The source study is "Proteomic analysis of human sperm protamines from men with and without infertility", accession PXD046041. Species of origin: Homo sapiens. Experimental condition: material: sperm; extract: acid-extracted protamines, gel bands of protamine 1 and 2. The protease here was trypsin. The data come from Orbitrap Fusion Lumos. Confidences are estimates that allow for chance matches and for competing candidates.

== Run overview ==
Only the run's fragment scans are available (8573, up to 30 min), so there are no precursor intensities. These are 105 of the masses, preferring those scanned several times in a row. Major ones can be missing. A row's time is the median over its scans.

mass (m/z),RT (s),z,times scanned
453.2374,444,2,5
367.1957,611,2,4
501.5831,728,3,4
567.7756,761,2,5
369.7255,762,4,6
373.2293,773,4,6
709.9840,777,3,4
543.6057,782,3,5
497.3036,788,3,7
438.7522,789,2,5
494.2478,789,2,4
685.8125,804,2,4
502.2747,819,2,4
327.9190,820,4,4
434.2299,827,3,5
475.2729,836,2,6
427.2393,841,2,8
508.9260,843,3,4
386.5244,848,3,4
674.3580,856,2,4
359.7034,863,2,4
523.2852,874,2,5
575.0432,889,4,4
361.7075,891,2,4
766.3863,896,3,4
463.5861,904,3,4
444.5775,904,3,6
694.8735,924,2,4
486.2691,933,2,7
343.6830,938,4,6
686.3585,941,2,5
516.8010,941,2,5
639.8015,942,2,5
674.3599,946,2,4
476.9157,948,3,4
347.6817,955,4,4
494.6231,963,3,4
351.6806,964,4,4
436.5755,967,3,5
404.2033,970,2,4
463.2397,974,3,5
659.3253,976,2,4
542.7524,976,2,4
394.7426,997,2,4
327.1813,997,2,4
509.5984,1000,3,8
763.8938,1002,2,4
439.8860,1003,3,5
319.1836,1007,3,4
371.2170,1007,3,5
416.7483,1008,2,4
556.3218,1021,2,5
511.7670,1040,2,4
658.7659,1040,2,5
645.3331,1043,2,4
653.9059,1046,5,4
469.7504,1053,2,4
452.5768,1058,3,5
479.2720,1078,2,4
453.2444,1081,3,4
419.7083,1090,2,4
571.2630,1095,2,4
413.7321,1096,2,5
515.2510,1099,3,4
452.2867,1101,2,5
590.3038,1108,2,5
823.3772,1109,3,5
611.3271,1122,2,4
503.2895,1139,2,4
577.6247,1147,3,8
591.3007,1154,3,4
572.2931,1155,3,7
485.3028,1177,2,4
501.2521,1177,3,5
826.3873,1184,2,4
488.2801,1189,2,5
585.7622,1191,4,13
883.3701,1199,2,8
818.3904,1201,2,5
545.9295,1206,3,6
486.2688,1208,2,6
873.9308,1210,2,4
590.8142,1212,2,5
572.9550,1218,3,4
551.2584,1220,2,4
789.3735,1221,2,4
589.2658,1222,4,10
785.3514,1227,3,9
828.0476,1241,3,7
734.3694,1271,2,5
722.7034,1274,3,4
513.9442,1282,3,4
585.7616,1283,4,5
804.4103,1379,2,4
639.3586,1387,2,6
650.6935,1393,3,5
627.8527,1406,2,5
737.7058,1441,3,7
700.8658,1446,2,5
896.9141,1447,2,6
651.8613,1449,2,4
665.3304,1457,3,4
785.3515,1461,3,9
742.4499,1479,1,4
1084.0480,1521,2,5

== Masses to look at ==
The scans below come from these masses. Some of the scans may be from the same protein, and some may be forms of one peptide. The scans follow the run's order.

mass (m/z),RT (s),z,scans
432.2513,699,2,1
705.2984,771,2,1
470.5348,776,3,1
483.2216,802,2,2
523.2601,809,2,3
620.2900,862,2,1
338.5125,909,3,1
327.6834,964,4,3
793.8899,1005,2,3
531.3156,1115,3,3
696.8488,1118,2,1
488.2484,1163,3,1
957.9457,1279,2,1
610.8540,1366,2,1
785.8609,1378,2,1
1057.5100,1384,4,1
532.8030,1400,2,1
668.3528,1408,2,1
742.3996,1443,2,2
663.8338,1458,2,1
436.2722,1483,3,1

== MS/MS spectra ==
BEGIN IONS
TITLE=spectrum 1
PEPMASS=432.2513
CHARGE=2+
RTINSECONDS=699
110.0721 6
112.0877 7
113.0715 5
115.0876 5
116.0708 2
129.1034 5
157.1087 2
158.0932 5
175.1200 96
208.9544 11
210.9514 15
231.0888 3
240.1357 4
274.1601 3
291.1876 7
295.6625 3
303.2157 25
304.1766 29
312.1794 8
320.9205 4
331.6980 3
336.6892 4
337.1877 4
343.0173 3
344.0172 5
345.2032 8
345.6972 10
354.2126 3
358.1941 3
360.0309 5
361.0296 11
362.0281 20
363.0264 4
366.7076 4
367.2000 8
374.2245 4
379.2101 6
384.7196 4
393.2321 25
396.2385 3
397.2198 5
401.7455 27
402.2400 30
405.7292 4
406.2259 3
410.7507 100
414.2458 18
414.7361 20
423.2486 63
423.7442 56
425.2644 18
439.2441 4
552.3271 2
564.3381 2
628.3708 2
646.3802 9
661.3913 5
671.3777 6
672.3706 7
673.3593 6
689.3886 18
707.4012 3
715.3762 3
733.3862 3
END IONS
Assigned peaks: 110.0721: H immonium | 112.0877: R-17 immonium | 157.1087: y1-18 | 158.0932: y1-17 | 175.1200: y1 | 312.1794: y2 | 423.2486: precursor-18^2+ | 423.7442: precursor-17^2+ | 552.3271: b5 | 661.3913: a6 | 671.3777: b6-18 | 689.3886: b6 | 707.4012: y6
Interpretation: RINPAHR (doubtful, 35%)
From: Cytoplasmic dynein 1 heavy chain 1 (DYNC1H1, Q14204), if the peptide is right

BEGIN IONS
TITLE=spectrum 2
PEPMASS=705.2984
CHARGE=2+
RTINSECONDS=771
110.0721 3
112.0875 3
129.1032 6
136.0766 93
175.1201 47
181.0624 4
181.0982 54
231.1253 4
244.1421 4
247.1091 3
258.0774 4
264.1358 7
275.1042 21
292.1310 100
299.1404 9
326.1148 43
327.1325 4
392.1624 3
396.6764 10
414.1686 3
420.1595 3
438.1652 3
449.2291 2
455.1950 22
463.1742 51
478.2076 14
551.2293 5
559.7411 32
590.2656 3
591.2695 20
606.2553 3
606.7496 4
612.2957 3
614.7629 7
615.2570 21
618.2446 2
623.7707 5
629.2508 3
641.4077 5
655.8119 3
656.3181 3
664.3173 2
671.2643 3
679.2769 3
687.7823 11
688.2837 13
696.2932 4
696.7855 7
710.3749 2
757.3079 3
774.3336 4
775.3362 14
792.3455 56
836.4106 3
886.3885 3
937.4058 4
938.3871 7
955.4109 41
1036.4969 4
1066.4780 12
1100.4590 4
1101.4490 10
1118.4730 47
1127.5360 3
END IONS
Assigned peaks: 110.0721: H immonium | 112.0875: R-17 immonium | 136.0766: Y immonium | 175.1201: y1 | 264.1358: a2 | 275.1042: b2-17 | 292.1310: b2 | 326.1148: y2 | 396.6764: y6^2+ | 414.1686: internal YYS | 438.1652: b3-17 | 455.1950: b3 | 463.1742: y3 | 478.2076: y7^2+ | 551.2293: y8-17^2+ | 559.7411: y8^2+ | 591.2695: y4 | 614.7629: y9-18^2+ | 615.2570: y9-17^2+ | 618.2446: b9^2+ | 623.7707: y9^2+ | 688.2837: y5-17 | 696.2932: precursor-18^2+ | 696.7855: precursor-17^2+ | 774.3336: y6-18 | 792.3455: y6 | 937.4058: y7-18 | 938.3871: y7-17 | 955.4109: y7 | 1066.4780: b8-18 | 1100.4590: y8-18 | 1101.4490: y8-17 | 1118.4730: y8
Interpretation: YQYYSNKHC(+47.98)R (fairly confident, 90%)
From: Phospholipase A2, membrane associated (PLA2G2A, P14555)

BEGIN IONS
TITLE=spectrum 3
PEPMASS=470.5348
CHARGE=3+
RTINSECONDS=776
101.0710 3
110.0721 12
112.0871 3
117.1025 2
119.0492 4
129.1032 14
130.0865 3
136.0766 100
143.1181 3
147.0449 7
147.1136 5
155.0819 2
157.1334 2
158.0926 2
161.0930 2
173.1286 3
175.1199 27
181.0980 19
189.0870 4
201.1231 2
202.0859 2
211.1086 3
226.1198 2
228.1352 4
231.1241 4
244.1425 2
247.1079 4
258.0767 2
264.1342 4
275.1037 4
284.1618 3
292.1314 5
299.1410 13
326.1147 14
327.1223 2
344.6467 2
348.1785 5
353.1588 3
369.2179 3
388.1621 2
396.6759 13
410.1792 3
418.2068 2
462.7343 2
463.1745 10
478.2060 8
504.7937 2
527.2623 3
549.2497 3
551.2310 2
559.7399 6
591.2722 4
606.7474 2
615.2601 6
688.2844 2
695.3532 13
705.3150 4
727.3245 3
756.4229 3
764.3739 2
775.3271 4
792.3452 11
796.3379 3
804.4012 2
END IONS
Same neutral mass as scan 2, at another charge and at about the same time. The peaks in common include that scan's y1, y2, y3, y4, y6, y6^2+, y7^2+ and y8^2+.
Assigned peaks: 101.0710: Q immonium | 110.0721: H immonium | 112.0871: R-17 immonium | 136.0766: Y immonium | 158.0926: y1-17 | 175.1199: y1 | 264.1342: a2 | 275.1037: b2-17 | 292.1314: b2 | 326.1147: y2 | 344.6467: y5-17^2+ | 353.1588: y5^2+ | 388.1621: y6-17^2+ | 396.6759: y6^2+ | 463.1745: y3 | 478.2060: y7^2+ | 551.2310: y8-17^2+ | 559.7399: y8^2+ | 591.2722: y4 | 615.2601: y9-17^2+ | 688.2844: y5-17 | 705.3150: y5 | 775.3271: y6-17 | 792.3452: y6
Interpretation: YQYYSNKHC(+47.98)R (fairly confident, 90%)
From: Phospholipase A2, membrane associated (PLA2G2A, P14555)

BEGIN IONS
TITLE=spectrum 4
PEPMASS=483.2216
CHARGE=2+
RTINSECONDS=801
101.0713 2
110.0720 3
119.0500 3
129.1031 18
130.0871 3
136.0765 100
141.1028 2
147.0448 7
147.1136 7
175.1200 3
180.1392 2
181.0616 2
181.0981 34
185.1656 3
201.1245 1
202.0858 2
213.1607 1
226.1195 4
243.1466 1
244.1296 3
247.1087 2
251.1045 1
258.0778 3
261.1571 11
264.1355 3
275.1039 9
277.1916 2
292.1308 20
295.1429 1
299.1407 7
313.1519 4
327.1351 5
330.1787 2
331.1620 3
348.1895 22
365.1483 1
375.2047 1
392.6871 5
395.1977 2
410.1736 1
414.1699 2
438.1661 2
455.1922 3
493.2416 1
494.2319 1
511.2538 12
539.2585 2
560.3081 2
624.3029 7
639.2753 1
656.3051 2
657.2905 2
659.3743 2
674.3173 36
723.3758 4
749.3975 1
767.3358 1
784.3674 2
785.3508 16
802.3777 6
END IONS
Against scan 2, this peptide measures about 444.15 Da lighter. Recurring here: that scan's b2 and b3. Shifted by that mass: scan 2's y4 to 147.1136 (y1 here), y6 to 348.1895 (y3 here), y7 to 511.2538 (y4 here), y8 to 674.3173 (y5 here).
Assigned peaks: 101.0713: Q immonium | 129.1031: y1-18 | 130.0871: y1-17 | 136.0765: Y immonium | 147.1136: y1 | 243.1466: y2-18 | 244.1296: y2-17 | 251.1045: internal YS | 261.1571: y2 | 264.1355: a2 | 275.1039: b2-17 | 292.1308: b2 | 299.1407: internal YY-28 | 327.1351: internal YY | 330.1787: y3-18 | 331.1620: y3-17 | 348.1895: y3 | 365.1483: internal YSN | 392.6871: y6-18^2+ | 414.1699: internal YYS | 438.1661: b3-17 | 455.1922: b3 | 493.2416: y4-18 | 494.2319: y4-17 | 511.2538: y4 | 656.3051: y5-18 | 657.2905: y5-17 | 674.3173: y5 | 784.3674: y6-18 | 785.3508: y6-17 | 802.3777: y6
Interpretation: YQYYSNK (confident, 99%)
From: Phospholipase A2, membrane associated (PLA2G2A, P14555)

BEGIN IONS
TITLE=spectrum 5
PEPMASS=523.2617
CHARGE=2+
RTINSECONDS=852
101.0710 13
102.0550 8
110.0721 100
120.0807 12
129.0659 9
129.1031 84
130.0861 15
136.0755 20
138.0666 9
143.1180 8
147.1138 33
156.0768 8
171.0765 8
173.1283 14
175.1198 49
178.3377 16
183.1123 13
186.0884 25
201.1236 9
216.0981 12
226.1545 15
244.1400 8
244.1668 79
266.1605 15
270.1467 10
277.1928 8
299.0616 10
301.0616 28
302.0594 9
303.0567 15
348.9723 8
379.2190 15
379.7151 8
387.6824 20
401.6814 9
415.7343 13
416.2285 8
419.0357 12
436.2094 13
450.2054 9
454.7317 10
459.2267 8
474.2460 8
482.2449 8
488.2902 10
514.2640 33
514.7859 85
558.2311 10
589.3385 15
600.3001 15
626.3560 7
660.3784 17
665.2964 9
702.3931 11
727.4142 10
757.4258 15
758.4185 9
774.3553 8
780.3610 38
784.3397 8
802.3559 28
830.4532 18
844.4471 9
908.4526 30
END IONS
Assigned peaks: 102.0550: E immonium | 110.0721: H immonium | 120.0807: F immonium | 129.1031: y1-18 | 130.0861: y1-17 | 147.1138: y1 | 226.1545: y2-18 | 244.1668: y2 | 266.1605: b2 | 401.6814: b6^2+ | 450.2054: b7^2+ | 454.7317: y7^2+ | 488.2902: y4 | 514.2640: precursor-18^2+ | 558.2311: b4 | 780.3610: y6 | 784.3397: b6-18 | 802.3559: b6 | 908.4526: y7
Interpretation: HKEM(+31.99)PFPK (fairly confident, 90%)
From: Beta-casein (CSN2, P02666, Bos taurus), a common contaminant

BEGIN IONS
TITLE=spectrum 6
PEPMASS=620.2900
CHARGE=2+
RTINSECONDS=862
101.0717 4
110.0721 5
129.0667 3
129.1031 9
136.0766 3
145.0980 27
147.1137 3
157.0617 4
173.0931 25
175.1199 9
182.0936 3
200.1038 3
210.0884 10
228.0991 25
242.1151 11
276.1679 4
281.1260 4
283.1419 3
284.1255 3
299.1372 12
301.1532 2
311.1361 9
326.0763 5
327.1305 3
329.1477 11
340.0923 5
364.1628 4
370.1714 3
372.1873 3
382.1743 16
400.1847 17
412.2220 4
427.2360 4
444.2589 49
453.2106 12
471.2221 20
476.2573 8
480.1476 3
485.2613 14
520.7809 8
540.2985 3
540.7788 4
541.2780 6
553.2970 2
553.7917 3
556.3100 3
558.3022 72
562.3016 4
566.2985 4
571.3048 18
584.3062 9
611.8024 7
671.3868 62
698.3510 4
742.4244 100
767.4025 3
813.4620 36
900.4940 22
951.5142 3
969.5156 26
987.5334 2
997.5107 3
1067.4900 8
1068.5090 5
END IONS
Assigned peaks: 145.0980: a2 | 173.0931: b2 | 175.1199: y1 | 242.1151: b3-98 | 276.1679: y2 | 283.1419: internal NPA | 326.0763: internal AS(+79.97)S | 329.1477: b4-98 | 340.0923: b3 | 400.1847: b5-98 | 427.2360: y4-17 | 444.2589: y4 | 471.2221: b6-98 | 480.1476: b5-18 | 485.2613: y10-98^2+ | 520.7809: y11-98^2+ | 541.2780: y5-17 | 558.3022: y5 | 571.3048: precursor-98^2+ | 584.3062: b7-98 | 671.3868: y6 | 698.3510: b8-98 | 742.4244: y7 | 813.4620: y8 | 900.4940: y9 | 969.5156: y10-98 | 1067.4900: y10
Interpretation: TAS(+79.97)SAAINPATR (confident, 99%)
From: PIK3R3 upstream open reading frame protein (P3R3URF, A0A087WWA1)

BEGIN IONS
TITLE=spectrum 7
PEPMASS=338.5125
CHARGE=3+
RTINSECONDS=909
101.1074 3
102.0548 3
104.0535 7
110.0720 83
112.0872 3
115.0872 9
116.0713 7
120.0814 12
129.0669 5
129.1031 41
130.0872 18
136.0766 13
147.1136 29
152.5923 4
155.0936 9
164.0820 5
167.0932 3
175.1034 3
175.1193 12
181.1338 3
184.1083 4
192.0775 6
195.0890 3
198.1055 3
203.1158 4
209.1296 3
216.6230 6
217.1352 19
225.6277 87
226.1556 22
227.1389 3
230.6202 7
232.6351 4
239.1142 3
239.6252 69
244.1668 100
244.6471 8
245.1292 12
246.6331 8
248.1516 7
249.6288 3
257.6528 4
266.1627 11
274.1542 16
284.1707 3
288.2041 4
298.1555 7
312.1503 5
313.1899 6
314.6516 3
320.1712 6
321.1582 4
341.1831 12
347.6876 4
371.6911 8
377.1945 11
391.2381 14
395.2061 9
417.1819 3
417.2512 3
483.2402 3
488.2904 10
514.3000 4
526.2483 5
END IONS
Relative to scan 5, this peptide measures about 31.99 Da lighter. Recurring here: that scan's b2, y1, y2 and y4. Moved by the same mass: scan 5's b4 to 526.2483.
Assigned peaks: 101.1074: K immonium | 102.0548: E immonium | 104.0535: M immonium | 110.0720: H immonium | 120.0814: F immonium | 129.1031: y1-18 | 130.0872: y1-17 | 147.1136: y1 | 198.1055: b3^2+ | 217.1352: internal PF-28 | 226.1556: y2-18 | 227.1389: y2-17 | 244.1668: y2 | 244.6471: y4^2+ | 245.1292: internal PF | 248.1516: b2-18 | 266.1627: b2 | 312.1503: b5^2+ | 377.1945: b3-18 | 391.2381: y3 | 395.2061: b3 | 488.2904: y4 | 526.2483: b4
Interpretation: HKEMPFPK (confident, 99%)
From: Beta-casein (CSN2, P02666, Bos taurus), a common contaminant

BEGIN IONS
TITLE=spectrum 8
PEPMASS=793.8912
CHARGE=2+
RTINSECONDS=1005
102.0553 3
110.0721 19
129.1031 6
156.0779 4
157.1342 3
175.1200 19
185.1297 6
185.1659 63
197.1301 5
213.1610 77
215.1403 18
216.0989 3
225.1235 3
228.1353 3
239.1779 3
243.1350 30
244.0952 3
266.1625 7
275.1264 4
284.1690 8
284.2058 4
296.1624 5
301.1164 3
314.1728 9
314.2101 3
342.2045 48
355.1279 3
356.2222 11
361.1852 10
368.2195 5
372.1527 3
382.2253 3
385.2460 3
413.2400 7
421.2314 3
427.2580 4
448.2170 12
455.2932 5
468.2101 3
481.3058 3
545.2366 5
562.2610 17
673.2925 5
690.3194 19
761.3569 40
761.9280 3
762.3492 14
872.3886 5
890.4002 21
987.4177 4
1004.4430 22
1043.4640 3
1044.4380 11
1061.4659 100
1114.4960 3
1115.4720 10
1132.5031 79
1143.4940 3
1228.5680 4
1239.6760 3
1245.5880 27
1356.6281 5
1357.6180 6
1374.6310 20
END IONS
Assigned peaks: 102.0553: E immonium | 157.1342: internal LA-28 | 175.1200: y1 | 185.1297: internal LA | 185.1659: a2 | 213.1610: b2 | 215.1403: internal LE-28 | 216.0989: internal NE-28 | 225.1235: internal LE-18 | 243.1350: internal LE | 244.0952: internal NE | 296.1624: internal ELA-18 | 301.1164: internal GNE | 314.1728: internal ELA | 314.2101: a3 | 342.2045: b3 | 356.2222: internal LEL | 361.1852: y3 | 372.1527: internal AGNE | 427.2580: internal LELA | 448.2170: y4 | 455.2932: b4 | 545.2366: y5-17 | 562.2610: y5 | 673.2925: y6-17 | 690.3194: y6 | 761.3569: y7 | 872.3886: y8-18 | 890.4002: y8 | 987.4177: y9-17 | 1004.4430: y9 | 1043.4640: y10-18 | 1044.4380: y10-17 | 1061.4659: y10 | 1114.4960: y11-18 | 1115.4720: y11-17 | 1132.5031: y11 | 1228.5680: y12-17 | 1245.5880: y12 | 1356.6281: y13-18 | 1374.6310: y13
Interpretation: VLELAGNEAQNSGER (confident, 99%)
From: Histone H2A-Bbd type 2/3 (H2AB2, P0C5Z0)

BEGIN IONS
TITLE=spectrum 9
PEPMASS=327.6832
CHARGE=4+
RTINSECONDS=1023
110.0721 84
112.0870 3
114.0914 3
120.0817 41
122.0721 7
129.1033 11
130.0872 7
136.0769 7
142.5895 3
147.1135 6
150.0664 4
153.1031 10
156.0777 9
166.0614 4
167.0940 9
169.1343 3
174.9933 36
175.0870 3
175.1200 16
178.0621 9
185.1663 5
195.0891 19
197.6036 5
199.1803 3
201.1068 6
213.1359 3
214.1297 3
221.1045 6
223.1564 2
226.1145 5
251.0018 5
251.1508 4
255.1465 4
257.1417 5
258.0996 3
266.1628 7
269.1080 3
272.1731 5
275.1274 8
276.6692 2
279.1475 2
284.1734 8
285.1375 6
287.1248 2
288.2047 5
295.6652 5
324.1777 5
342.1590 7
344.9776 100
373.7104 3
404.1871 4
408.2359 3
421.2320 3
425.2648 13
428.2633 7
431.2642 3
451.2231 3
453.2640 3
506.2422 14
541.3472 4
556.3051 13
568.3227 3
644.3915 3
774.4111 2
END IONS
Assigned peaks: no ion series assigned
Interpretation: not identified

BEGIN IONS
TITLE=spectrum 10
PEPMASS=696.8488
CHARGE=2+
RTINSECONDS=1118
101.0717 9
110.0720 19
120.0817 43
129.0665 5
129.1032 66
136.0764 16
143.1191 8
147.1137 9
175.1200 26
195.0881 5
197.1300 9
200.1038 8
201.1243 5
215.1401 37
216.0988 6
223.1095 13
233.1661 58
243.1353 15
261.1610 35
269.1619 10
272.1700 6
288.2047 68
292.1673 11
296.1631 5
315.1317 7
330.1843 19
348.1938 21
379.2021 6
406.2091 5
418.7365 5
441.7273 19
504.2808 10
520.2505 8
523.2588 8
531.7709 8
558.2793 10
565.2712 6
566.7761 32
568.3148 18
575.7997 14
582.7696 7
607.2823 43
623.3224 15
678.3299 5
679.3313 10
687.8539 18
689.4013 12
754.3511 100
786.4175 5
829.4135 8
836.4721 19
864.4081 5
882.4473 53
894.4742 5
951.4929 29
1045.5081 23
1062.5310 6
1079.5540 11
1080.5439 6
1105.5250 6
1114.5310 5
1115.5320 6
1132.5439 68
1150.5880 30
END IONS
Assigned peaks: 120.0817: F immonium | 136.0764: Y immonium | 175.1200: y1 | 201.1243: internal LS | 233.1661: a2 | 261.1610: b2 | 292.1673: internal YK | 330.1843: b3-18 | 348.1938: b3 | 379.2021: internal SYK | 406.2091: y4 | 441.7273: y8^2+ | 520.2505: y5 | 523.2588: y9^2+ | 566.7761: y10^2+ | 607.2823: y6 | 623.3224: y11^2+ | 687.8539: precursor-18^2+ | 754.3511: y7 | 786.4175: b6 | 882.4473: y8 | 1045.5081: y9 | 1114.5310: b10-17 | 1115.5320: b10-17 isotope | 1132.5439: y10
Interpretation: FLSYKFSNSGSR (confident, 99%)
From: Phospholipase A2, membrane associated (PLA2G2A, P14555)

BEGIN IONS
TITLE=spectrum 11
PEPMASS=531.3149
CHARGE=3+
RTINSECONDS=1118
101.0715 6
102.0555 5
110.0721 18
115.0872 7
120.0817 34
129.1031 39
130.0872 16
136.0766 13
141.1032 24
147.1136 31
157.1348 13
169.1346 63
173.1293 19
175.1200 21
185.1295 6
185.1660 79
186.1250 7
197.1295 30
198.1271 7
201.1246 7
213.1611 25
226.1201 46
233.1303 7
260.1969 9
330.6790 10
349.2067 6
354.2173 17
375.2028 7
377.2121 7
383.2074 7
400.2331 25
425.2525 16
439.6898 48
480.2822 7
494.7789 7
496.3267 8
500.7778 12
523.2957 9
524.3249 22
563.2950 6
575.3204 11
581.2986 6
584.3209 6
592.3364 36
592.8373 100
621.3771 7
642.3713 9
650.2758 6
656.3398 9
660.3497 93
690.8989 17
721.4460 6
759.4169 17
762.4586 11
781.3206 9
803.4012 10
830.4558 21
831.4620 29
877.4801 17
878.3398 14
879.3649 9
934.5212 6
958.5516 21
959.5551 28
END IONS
Assigned peaks: 101.0715: Q immonium | 136.0766: Y immonium | 175.1200: y1 | 185.1660: a2 | 213.1611: b2 | 330.6790: y5^2+ | 354.2173: internal PQK | 383.2074: y3-17 | 400.2331: y3 | 425.2525: internal PQKA | 524.3249: internal PQKAV | 563.2950: y4 | 592.3364: y10^2+ | 621.3771: internal PVPQKA | 660.3497: y5 | 759.4169: y6 | 830.4558: y7 | 958.5516: y8
Interpretation: VLPVPQKAVPYPQR (confident, 99%)
From: Beta-casein (CSN2, P02666, Bos taurus), a common contaminant

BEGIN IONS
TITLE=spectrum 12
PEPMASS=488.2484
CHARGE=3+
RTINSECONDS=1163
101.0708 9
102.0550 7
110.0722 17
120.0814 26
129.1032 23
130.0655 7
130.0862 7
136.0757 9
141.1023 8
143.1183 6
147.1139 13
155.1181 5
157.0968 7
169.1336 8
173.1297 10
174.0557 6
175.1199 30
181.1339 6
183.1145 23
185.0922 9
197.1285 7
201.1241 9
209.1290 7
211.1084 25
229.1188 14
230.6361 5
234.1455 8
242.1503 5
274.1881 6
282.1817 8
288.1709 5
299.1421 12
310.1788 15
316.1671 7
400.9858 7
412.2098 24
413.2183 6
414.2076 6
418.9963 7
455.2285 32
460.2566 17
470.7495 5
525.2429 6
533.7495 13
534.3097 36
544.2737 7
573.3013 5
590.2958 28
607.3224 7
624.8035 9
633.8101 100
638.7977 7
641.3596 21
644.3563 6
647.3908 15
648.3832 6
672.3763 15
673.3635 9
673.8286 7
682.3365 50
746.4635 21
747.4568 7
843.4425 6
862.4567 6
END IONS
Assigned peaks: 101.0708: Q immonium | 102.0550: E immonium | 120.0814: F immonium | 169.1336: a2 | 175.1199: y1 | 197.1285: b2 | 230.6361: y3^2+ | 412.2098: y6^2+ | 455.2285: y11^3+ | 460.2566: y3 | 525.2429: y8-17^2+ | 533.7495: y8^2+ | 590.2958: y9^2+ | 624.8035: y10-18^2+ | 633.8101: y10^2+ | 673.8286: y11-17^2+ | 682.3365: y11^2+
Interpretation: VPSLQDTFDRER (confident, 99%)
From: Mitochondria-eating protein (SPATA18, Q8TC71)

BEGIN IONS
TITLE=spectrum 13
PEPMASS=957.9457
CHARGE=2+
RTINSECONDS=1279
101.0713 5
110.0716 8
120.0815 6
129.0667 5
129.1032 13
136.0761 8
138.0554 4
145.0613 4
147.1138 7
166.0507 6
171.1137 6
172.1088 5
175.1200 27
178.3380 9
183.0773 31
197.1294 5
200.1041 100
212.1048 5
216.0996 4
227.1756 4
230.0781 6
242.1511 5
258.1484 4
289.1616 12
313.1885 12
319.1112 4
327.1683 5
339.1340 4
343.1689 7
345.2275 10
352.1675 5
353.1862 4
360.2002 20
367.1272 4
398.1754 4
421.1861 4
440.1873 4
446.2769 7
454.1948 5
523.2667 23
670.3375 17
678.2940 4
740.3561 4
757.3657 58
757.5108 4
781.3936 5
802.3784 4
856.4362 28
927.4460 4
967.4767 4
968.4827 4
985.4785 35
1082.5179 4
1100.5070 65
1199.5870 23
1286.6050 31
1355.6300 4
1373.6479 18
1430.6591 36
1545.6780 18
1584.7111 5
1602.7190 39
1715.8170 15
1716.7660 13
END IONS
Assigned peaks: 101.0713: Q immonium | 120.0815: F immonium | 136.0761: Y immonium | 145.0613: internal GS | 171.1137: internal LG | 172.1088: a2 | 175.1200: y1 | 183.0773: b2-17 | 200.1041: b2 | 230.0781: internal GN(+0.98)G | 242.1511: internal QL | 289.1616: y2 | 313.1885: b3 | 343.1689: y3-17 | 353.1862: b4-17 | 360.2002: y3 | 398.1754: internal SFY | 523.2667: y4 | 670.3375: y5 | 757.3657: y6 | 856.4362: y7 | 967.4767: y8-18 | 968.4827: y8-18 isotope | 985.4785: y8 | 1100.5070: y9 | 1199.5870: y10 | 1286.6050: y11 | 1355.6300: y12-18 | 1373.6479: y12 | 1430.6591: y13 | 1545.6780: y14 | 1584.7111: y15-18 | 1602.7190: y15 | 1715.8170: y16
Interpretation: AQLGN(+0.98)GSSVDEVSFYANR (confident, 99%)
From: A-kinase anchor protein 3 (AKAP3, O75969)

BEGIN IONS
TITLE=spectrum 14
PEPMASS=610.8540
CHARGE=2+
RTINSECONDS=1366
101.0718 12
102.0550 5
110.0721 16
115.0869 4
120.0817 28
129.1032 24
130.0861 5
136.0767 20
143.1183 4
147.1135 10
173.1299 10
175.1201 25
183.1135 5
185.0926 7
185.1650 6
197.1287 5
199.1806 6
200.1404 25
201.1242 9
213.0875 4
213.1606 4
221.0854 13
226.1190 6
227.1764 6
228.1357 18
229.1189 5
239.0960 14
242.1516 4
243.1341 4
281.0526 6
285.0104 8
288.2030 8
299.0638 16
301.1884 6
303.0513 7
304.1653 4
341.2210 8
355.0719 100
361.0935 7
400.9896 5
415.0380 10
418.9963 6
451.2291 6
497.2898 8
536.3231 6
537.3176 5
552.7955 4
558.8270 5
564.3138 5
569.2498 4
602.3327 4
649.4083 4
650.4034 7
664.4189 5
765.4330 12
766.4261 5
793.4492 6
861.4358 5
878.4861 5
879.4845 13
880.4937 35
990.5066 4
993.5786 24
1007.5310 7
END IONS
Assigned peaks: 102.0550: E immonium | 120.0817: F immonium | 175.1201: y1 | 200.1404: a2 | 228.1357: b2 | 341.2210: b3 | 497.2898: y8^2+ | 664.4189: y5 | 880.4937: y7 | 993.5786: y8
Interpretation: NLLSETIFKR (confident, 98%)
From: A-kinase anchor protein 3 (AKAP3, O75969)

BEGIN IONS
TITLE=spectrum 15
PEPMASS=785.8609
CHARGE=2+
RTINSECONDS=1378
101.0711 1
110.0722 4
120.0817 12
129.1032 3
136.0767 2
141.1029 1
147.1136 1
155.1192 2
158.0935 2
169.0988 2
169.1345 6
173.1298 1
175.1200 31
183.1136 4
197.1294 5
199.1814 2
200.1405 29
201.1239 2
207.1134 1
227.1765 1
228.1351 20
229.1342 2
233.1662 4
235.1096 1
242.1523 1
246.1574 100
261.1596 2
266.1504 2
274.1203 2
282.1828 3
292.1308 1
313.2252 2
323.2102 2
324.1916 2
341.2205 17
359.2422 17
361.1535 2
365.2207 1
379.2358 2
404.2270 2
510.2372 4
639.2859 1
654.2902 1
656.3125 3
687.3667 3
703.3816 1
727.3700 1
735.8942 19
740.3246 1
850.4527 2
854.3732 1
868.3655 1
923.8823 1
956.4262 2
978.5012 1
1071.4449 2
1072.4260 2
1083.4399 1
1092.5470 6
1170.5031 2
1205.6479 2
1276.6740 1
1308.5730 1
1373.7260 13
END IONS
Assigned peaks: 120.0817: F immonium | 158.0935: y1-17 | 175.1200: y1 | 199.1814: internal LL-28 | 200.1405: a2 | 227.1765: internal LL | 228.1351: b2 | 233.1662: internal LF-28 | 246.1574: y2 | 261.1596: internal LF | 313.2252: a3 | 323.2102: b3-18 | 324.1916: b3-17 | 341.2205: b3 | 359.2422: y3 | 510.2372: y4 | 639.2859: y5 | 740.3246: y6 | 854.3732: y7 | 1083.4399: y9
Interpretation: NLLFNDNTEC(+47.98)LAR (fairly confident, 90%)
From: Lactotransferrin (LTF, P02788)

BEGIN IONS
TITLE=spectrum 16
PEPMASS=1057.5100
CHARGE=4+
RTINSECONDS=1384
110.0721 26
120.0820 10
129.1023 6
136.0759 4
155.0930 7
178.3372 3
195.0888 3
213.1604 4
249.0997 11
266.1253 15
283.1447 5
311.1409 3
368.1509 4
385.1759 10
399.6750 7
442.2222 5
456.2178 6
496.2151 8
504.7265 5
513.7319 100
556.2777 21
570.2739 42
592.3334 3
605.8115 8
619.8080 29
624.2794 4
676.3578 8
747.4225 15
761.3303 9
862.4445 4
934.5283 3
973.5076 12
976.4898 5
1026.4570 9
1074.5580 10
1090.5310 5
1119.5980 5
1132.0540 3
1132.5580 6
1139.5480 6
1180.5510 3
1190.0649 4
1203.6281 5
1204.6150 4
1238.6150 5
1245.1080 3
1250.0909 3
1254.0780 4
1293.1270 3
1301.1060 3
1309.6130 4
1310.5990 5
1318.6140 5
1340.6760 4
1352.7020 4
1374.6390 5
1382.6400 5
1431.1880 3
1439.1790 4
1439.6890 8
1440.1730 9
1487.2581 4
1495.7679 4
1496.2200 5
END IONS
Assigned peaks: no ion series assigned
Interpretation: unknown
Seems to contain ions of: HQHGSHGGLDIVIIEQEDDSDRHLAQHLNNDRNPLFT, charge 4, m/z 1057.76; its peaks: 266.1253: b2 | 862.4445: y7 | 976.4898: y8 | 1026.4570: b10 | 1090.5310: y9 | 1340.6760: y11

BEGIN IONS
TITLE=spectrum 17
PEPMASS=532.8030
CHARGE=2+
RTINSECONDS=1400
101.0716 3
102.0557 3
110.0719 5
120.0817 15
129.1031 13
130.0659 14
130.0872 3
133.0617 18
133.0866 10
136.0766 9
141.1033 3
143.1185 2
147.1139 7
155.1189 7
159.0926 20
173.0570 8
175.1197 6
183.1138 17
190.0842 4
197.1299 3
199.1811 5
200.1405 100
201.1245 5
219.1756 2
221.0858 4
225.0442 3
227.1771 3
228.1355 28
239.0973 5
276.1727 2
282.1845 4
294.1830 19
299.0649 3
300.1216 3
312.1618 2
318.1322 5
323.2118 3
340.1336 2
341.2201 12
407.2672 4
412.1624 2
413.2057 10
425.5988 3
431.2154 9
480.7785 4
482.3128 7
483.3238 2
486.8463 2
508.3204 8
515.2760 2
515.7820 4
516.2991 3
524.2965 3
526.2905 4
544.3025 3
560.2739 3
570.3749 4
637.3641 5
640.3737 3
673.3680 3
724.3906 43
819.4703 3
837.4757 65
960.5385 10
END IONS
Against scan 14, this peptide measures about 156.10 Da lighter. The peaks in common include that scan's b2 and b3. Moved by the same mass: that scan's y5 to 508.3204 (y4 here), y7 to 724.3906 (y6 here), y8 to 837.4757 (y7 here).
Assigned peaks: 102.0557: E immonium | 120.0817: F immonium | 129.1031: y1-18 | 130.0872: y1-17 | 147.1139: y1 | 183.1138: internal LS-18 | 199.1811: internal LL-28 | 200.1405: a2 | 201.1245: internal LS | 227.1771: internal LL | 228.1355: b2 | 276.1727: y2-18 | 294.1830: y2 | 300.1216: internal SET-18 | 318.1322: internal SET | 323.2118: b3-18 | 341.2201: b3 | 407.2672: y3 | 431.2154: internal LSET | 508.3204: y4 | 524.2965: precursor-17^2+ | 637.3641: y5 | 724.3906: y6 | 819.4703: y7-18 | 837.4757: y7
Interpretation: NLLSETIFK (confident, 99%)
From: A-kinase anchor protein 3 (AKAP3, O75969)

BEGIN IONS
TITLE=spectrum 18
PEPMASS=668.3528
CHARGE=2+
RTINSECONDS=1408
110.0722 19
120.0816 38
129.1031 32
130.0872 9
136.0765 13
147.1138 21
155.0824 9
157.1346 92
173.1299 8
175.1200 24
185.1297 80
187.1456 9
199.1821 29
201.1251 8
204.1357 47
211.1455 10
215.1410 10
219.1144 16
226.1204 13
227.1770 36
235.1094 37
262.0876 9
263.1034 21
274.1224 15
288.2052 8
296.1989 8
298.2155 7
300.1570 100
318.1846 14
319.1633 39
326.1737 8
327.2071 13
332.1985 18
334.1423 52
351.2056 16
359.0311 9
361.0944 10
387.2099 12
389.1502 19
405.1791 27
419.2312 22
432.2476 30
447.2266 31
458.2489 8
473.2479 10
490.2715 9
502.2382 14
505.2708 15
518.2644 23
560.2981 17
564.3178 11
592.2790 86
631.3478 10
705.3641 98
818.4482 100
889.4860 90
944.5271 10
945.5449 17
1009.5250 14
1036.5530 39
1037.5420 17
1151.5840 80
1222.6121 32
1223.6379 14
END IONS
Assigned peaks: 120.0816: F immonium | 129.1031: y1-18 | 130.0872: y1-17 | 147.1138: y1 | 157.1346: a2 | 185.1297: b2 | 199.1821: internal LL-28 | 204.1357: y2 | 219.1144: internal FA | 227.1770: internal LL | 235.1094: internal DF-28 | 263.1034: internal DF | 274.1224: internal LC(+57.02) | 298.2155: internal ALL | 300.1570: b3 | 319.1633: y3 | 332.1985: internal FAL | 334.1423: internal ADF | 387.2099: internal LLC(+57.02) | 389.1502: internal C(+57.02)LD | 405.1791: internal ADFA | 419.2312: a4 | 432.2476: y4 | 447.2266: b4 | 458.2489: internal ALLC(+57.02) | 490.2715: a5 | 502.2382: internal LC(+57.02)LD | 518.2644: b5 | 592.2790: y5 | 631.3478: b6 | 705.3641: y6 | 818.4482: y7 | 889.4860: y8 | 1036.5530: y9 | 1151.5840: y10 | 1222.6121: y11
Interpretation: LADFALLC(+57.02)LDGK (confident, 99%)
From: Lactotransferrin (LTF, P02788)

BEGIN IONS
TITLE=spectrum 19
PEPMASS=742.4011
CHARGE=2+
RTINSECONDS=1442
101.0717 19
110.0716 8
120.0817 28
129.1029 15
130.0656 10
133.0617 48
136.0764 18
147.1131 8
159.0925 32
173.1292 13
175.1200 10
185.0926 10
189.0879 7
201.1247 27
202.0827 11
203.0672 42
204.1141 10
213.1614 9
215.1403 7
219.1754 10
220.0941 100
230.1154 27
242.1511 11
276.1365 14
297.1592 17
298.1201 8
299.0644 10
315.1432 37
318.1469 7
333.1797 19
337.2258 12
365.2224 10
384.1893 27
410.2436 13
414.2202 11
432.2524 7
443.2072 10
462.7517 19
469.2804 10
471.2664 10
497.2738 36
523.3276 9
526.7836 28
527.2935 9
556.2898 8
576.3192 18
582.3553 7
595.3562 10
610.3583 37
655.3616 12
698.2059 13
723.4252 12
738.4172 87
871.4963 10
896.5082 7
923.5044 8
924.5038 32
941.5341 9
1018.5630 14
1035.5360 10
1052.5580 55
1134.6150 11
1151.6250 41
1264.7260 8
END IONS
Assigned peaks: 101.0717: Q immonium | 133.0617: y1 | 159.0925: W immonium | 173.1292: internal LS-28 | 185.0926: b2 | 201.1247: internal LS | 202.0827: y2-18 | 203.0672: y2-17 | 213.1614: internal VL | 220.0941: y2 | 242.1511: internal QI | 297.1592: internal PAQ | 333.1797: y3 | 384.1893: b4 | 410.2436: internal PAQI | 432.2524: y4 | 443.2072: internal QWQ | 469.2804: a5 | 497.2738: b5 | 523.3276: internal PAQIL | 556.2898: internal LQWQ | 610.3583: b6 | 738.4172: b7 | 896.5082: a8 | 924.5038: b8 | 1035.5360: b9-17 | 1052.5580: b9 | 1151.6250: b10
Interpretation: SPAQILQWQVLSN (confident, 98%)
From: Kappa-casein (CSN3, P02668, Bos taurus), a common contaminant

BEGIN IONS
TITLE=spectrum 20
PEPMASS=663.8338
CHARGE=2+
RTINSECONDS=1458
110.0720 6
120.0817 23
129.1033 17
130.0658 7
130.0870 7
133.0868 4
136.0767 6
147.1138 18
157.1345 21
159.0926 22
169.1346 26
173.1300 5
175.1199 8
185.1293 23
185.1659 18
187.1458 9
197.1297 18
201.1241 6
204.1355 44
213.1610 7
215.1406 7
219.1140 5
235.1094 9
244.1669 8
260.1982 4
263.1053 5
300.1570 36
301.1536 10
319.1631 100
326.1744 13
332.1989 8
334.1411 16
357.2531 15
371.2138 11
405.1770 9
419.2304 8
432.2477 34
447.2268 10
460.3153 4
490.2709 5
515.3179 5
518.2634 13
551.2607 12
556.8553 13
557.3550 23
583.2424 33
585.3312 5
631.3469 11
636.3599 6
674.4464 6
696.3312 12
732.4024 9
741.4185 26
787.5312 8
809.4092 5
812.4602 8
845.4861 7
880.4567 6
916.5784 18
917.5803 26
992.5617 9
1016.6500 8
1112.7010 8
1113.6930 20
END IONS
Against scan 18, the neutral mass is about 9.04 Da lighter. Recurring here: scan 18's b3, b4, b5, b6, y1, y2, y3 and y4. Moved by the same mass: that scan's y5 to 583.2424, y6 to 696.3312, y7 to 809.4092, y8 to 880.4567.
Assigned peaks: 120.0817: F immonium | 129.1033: y1-18 | 130.0870: y1-17 | 147.1138: y1 | 157.1345: a2 | 185.1293: b2 | 204.1355: y2 | 219.1140: internal FA | 235.1094: internal DF-28 | 263.1053: internal DF | 300.1570: b3 | 301.1536: y3-18 | 319.1631: y3 | 332.1989: internal FAL | 334.1411: internal ADF | 405.1770: internal ADFA | 419.2304: a4 | 432.2477: y4 | 447.2268: b4 | 490.2709: a5 | 518.2634: b5 | 583.2424: y5 | 631.3469: b6 | 696.3312: y6 | 809.4092: y7 | 880.4567: y8
Interpretation: LADFALLC(+47.98)LDGK (fairly confident, 90%)
From: Lactotransferrin (LTF, P02788)

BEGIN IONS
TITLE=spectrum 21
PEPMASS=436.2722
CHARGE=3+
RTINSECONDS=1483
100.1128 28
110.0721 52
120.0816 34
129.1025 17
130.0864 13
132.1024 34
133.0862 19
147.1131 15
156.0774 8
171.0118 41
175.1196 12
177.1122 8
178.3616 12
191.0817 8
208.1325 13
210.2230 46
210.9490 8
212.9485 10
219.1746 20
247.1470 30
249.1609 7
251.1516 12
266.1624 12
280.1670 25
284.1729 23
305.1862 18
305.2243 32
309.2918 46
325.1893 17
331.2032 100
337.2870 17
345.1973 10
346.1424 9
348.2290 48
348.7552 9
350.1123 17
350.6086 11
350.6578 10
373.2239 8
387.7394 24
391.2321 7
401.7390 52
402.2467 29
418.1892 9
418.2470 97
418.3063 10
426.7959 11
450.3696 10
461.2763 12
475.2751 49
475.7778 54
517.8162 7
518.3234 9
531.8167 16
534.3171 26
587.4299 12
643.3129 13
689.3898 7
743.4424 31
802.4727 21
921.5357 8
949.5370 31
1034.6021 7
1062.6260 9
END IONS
Assigned peaks: 110.0721: H immonium | 120.0816: F immonium | 132.1024: y1 | 251.1516: b2 | 345.1973: b6^2+ | 401.7390: b7^2+ | 475.2751: b8^2+ | 475.7778: b8^2+ isotope | 531.8167: b9^2+ | 689.3898: b6 | 802.4727: b7 | 949.5370: b8 | 1062.6260: b9
Interpretation: HLRQPGIFLIL (confident, 99%)
From: PIK3R3 upstream open reading frame protein (P3R3URF, A0A087WWA1)

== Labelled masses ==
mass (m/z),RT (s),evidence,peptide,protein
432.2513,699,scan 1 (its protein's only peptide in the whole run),RINPAHR (only a guess),"DYNC1H1, if the peptide is right (rests on one peptide)"
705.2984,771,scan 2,YQYYSNKHC(+47.98)R,PLA2G2A
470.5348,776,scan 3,YQYYSNKHC(+47.98)R,PLA2G2A
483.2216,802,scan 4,YQYYSNK,PLA2G2A
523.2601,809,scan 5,HKEM(+31.99)PFPK,"CSN2 of Bos taurus, a contaminant"
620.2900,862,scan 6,TAS(+79.97)SAAINPATR,P3R3URF
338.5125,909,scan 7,HKEMPFPK,"CSN2 of Bos taurus, a contaminant"
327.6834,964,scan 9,unlabelled,-
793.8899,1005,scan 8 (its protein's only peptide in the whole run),VLELAGNEAQNSGER,H2AB2 (rests on one peptide)
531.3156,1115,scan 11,VLPVPQKAVPYPQR,"CSN2 of Bos taurus, a contaminant"
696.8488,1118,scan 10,FLSYKFSNSGSR,PLA2G2A
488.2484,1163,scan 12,VPSLQDTFDRER,SPATA18
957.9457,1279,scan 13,AQLGN(+0.98)GSSVDEVSFYANR,AKAP3
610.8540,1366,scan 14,NLLSETIFKR,AKAP3
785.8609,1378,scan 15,NLLFNDNTEC(+47.98)LAR,LTF
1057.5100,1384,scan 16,unlabelled,-
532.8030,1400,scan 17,NLLSETIFK,AKAP3
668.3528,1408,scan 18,LADFALLC(+57.02)LDGK,LTF
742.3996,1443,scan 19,SPAQILQWQVLSN,"CSN3 of Bos taurus, a contaminant"
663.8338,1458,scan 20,LADFALLC(+47.98)LDGK,LTF
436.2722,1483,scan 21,HLRQPGIFLIL,P3R3URF

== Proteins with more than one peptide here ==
- Scans 2, 3, 4 and 10: 3 peptides of Phospholipase A2, membrane associated (PLA2G2A, P14555). These scans cover residues 83-94 and 129-138 of its 144 residues.
- Scans 5, 7 and 11: 2 peptides of Beta-casein (CSN2, P02666, Bos taurus), a common contaminant. These scans cover residues 121-128 and 185-198 of its 224 residues.
- Scans 6 and 21: 2 peptides of PIK3R3 upstream open reading frame protein (P3R3URF, A0A087WWA1). These scans cover residues 50-61 and 85-95 of its 95 residues.
- Scans 13, 14 and 17: 3 peptides of A-kinase anchor protein 3 (AKAP3, O75969). These scans cover residues 113-130 and 600-609 of its 853 residues.
- Scans 15, 18 and 20: 2 peptides of Lactotransferrin (LTF, P02788). These scans cover residues 587-598 and 659-671 of its 710 residues.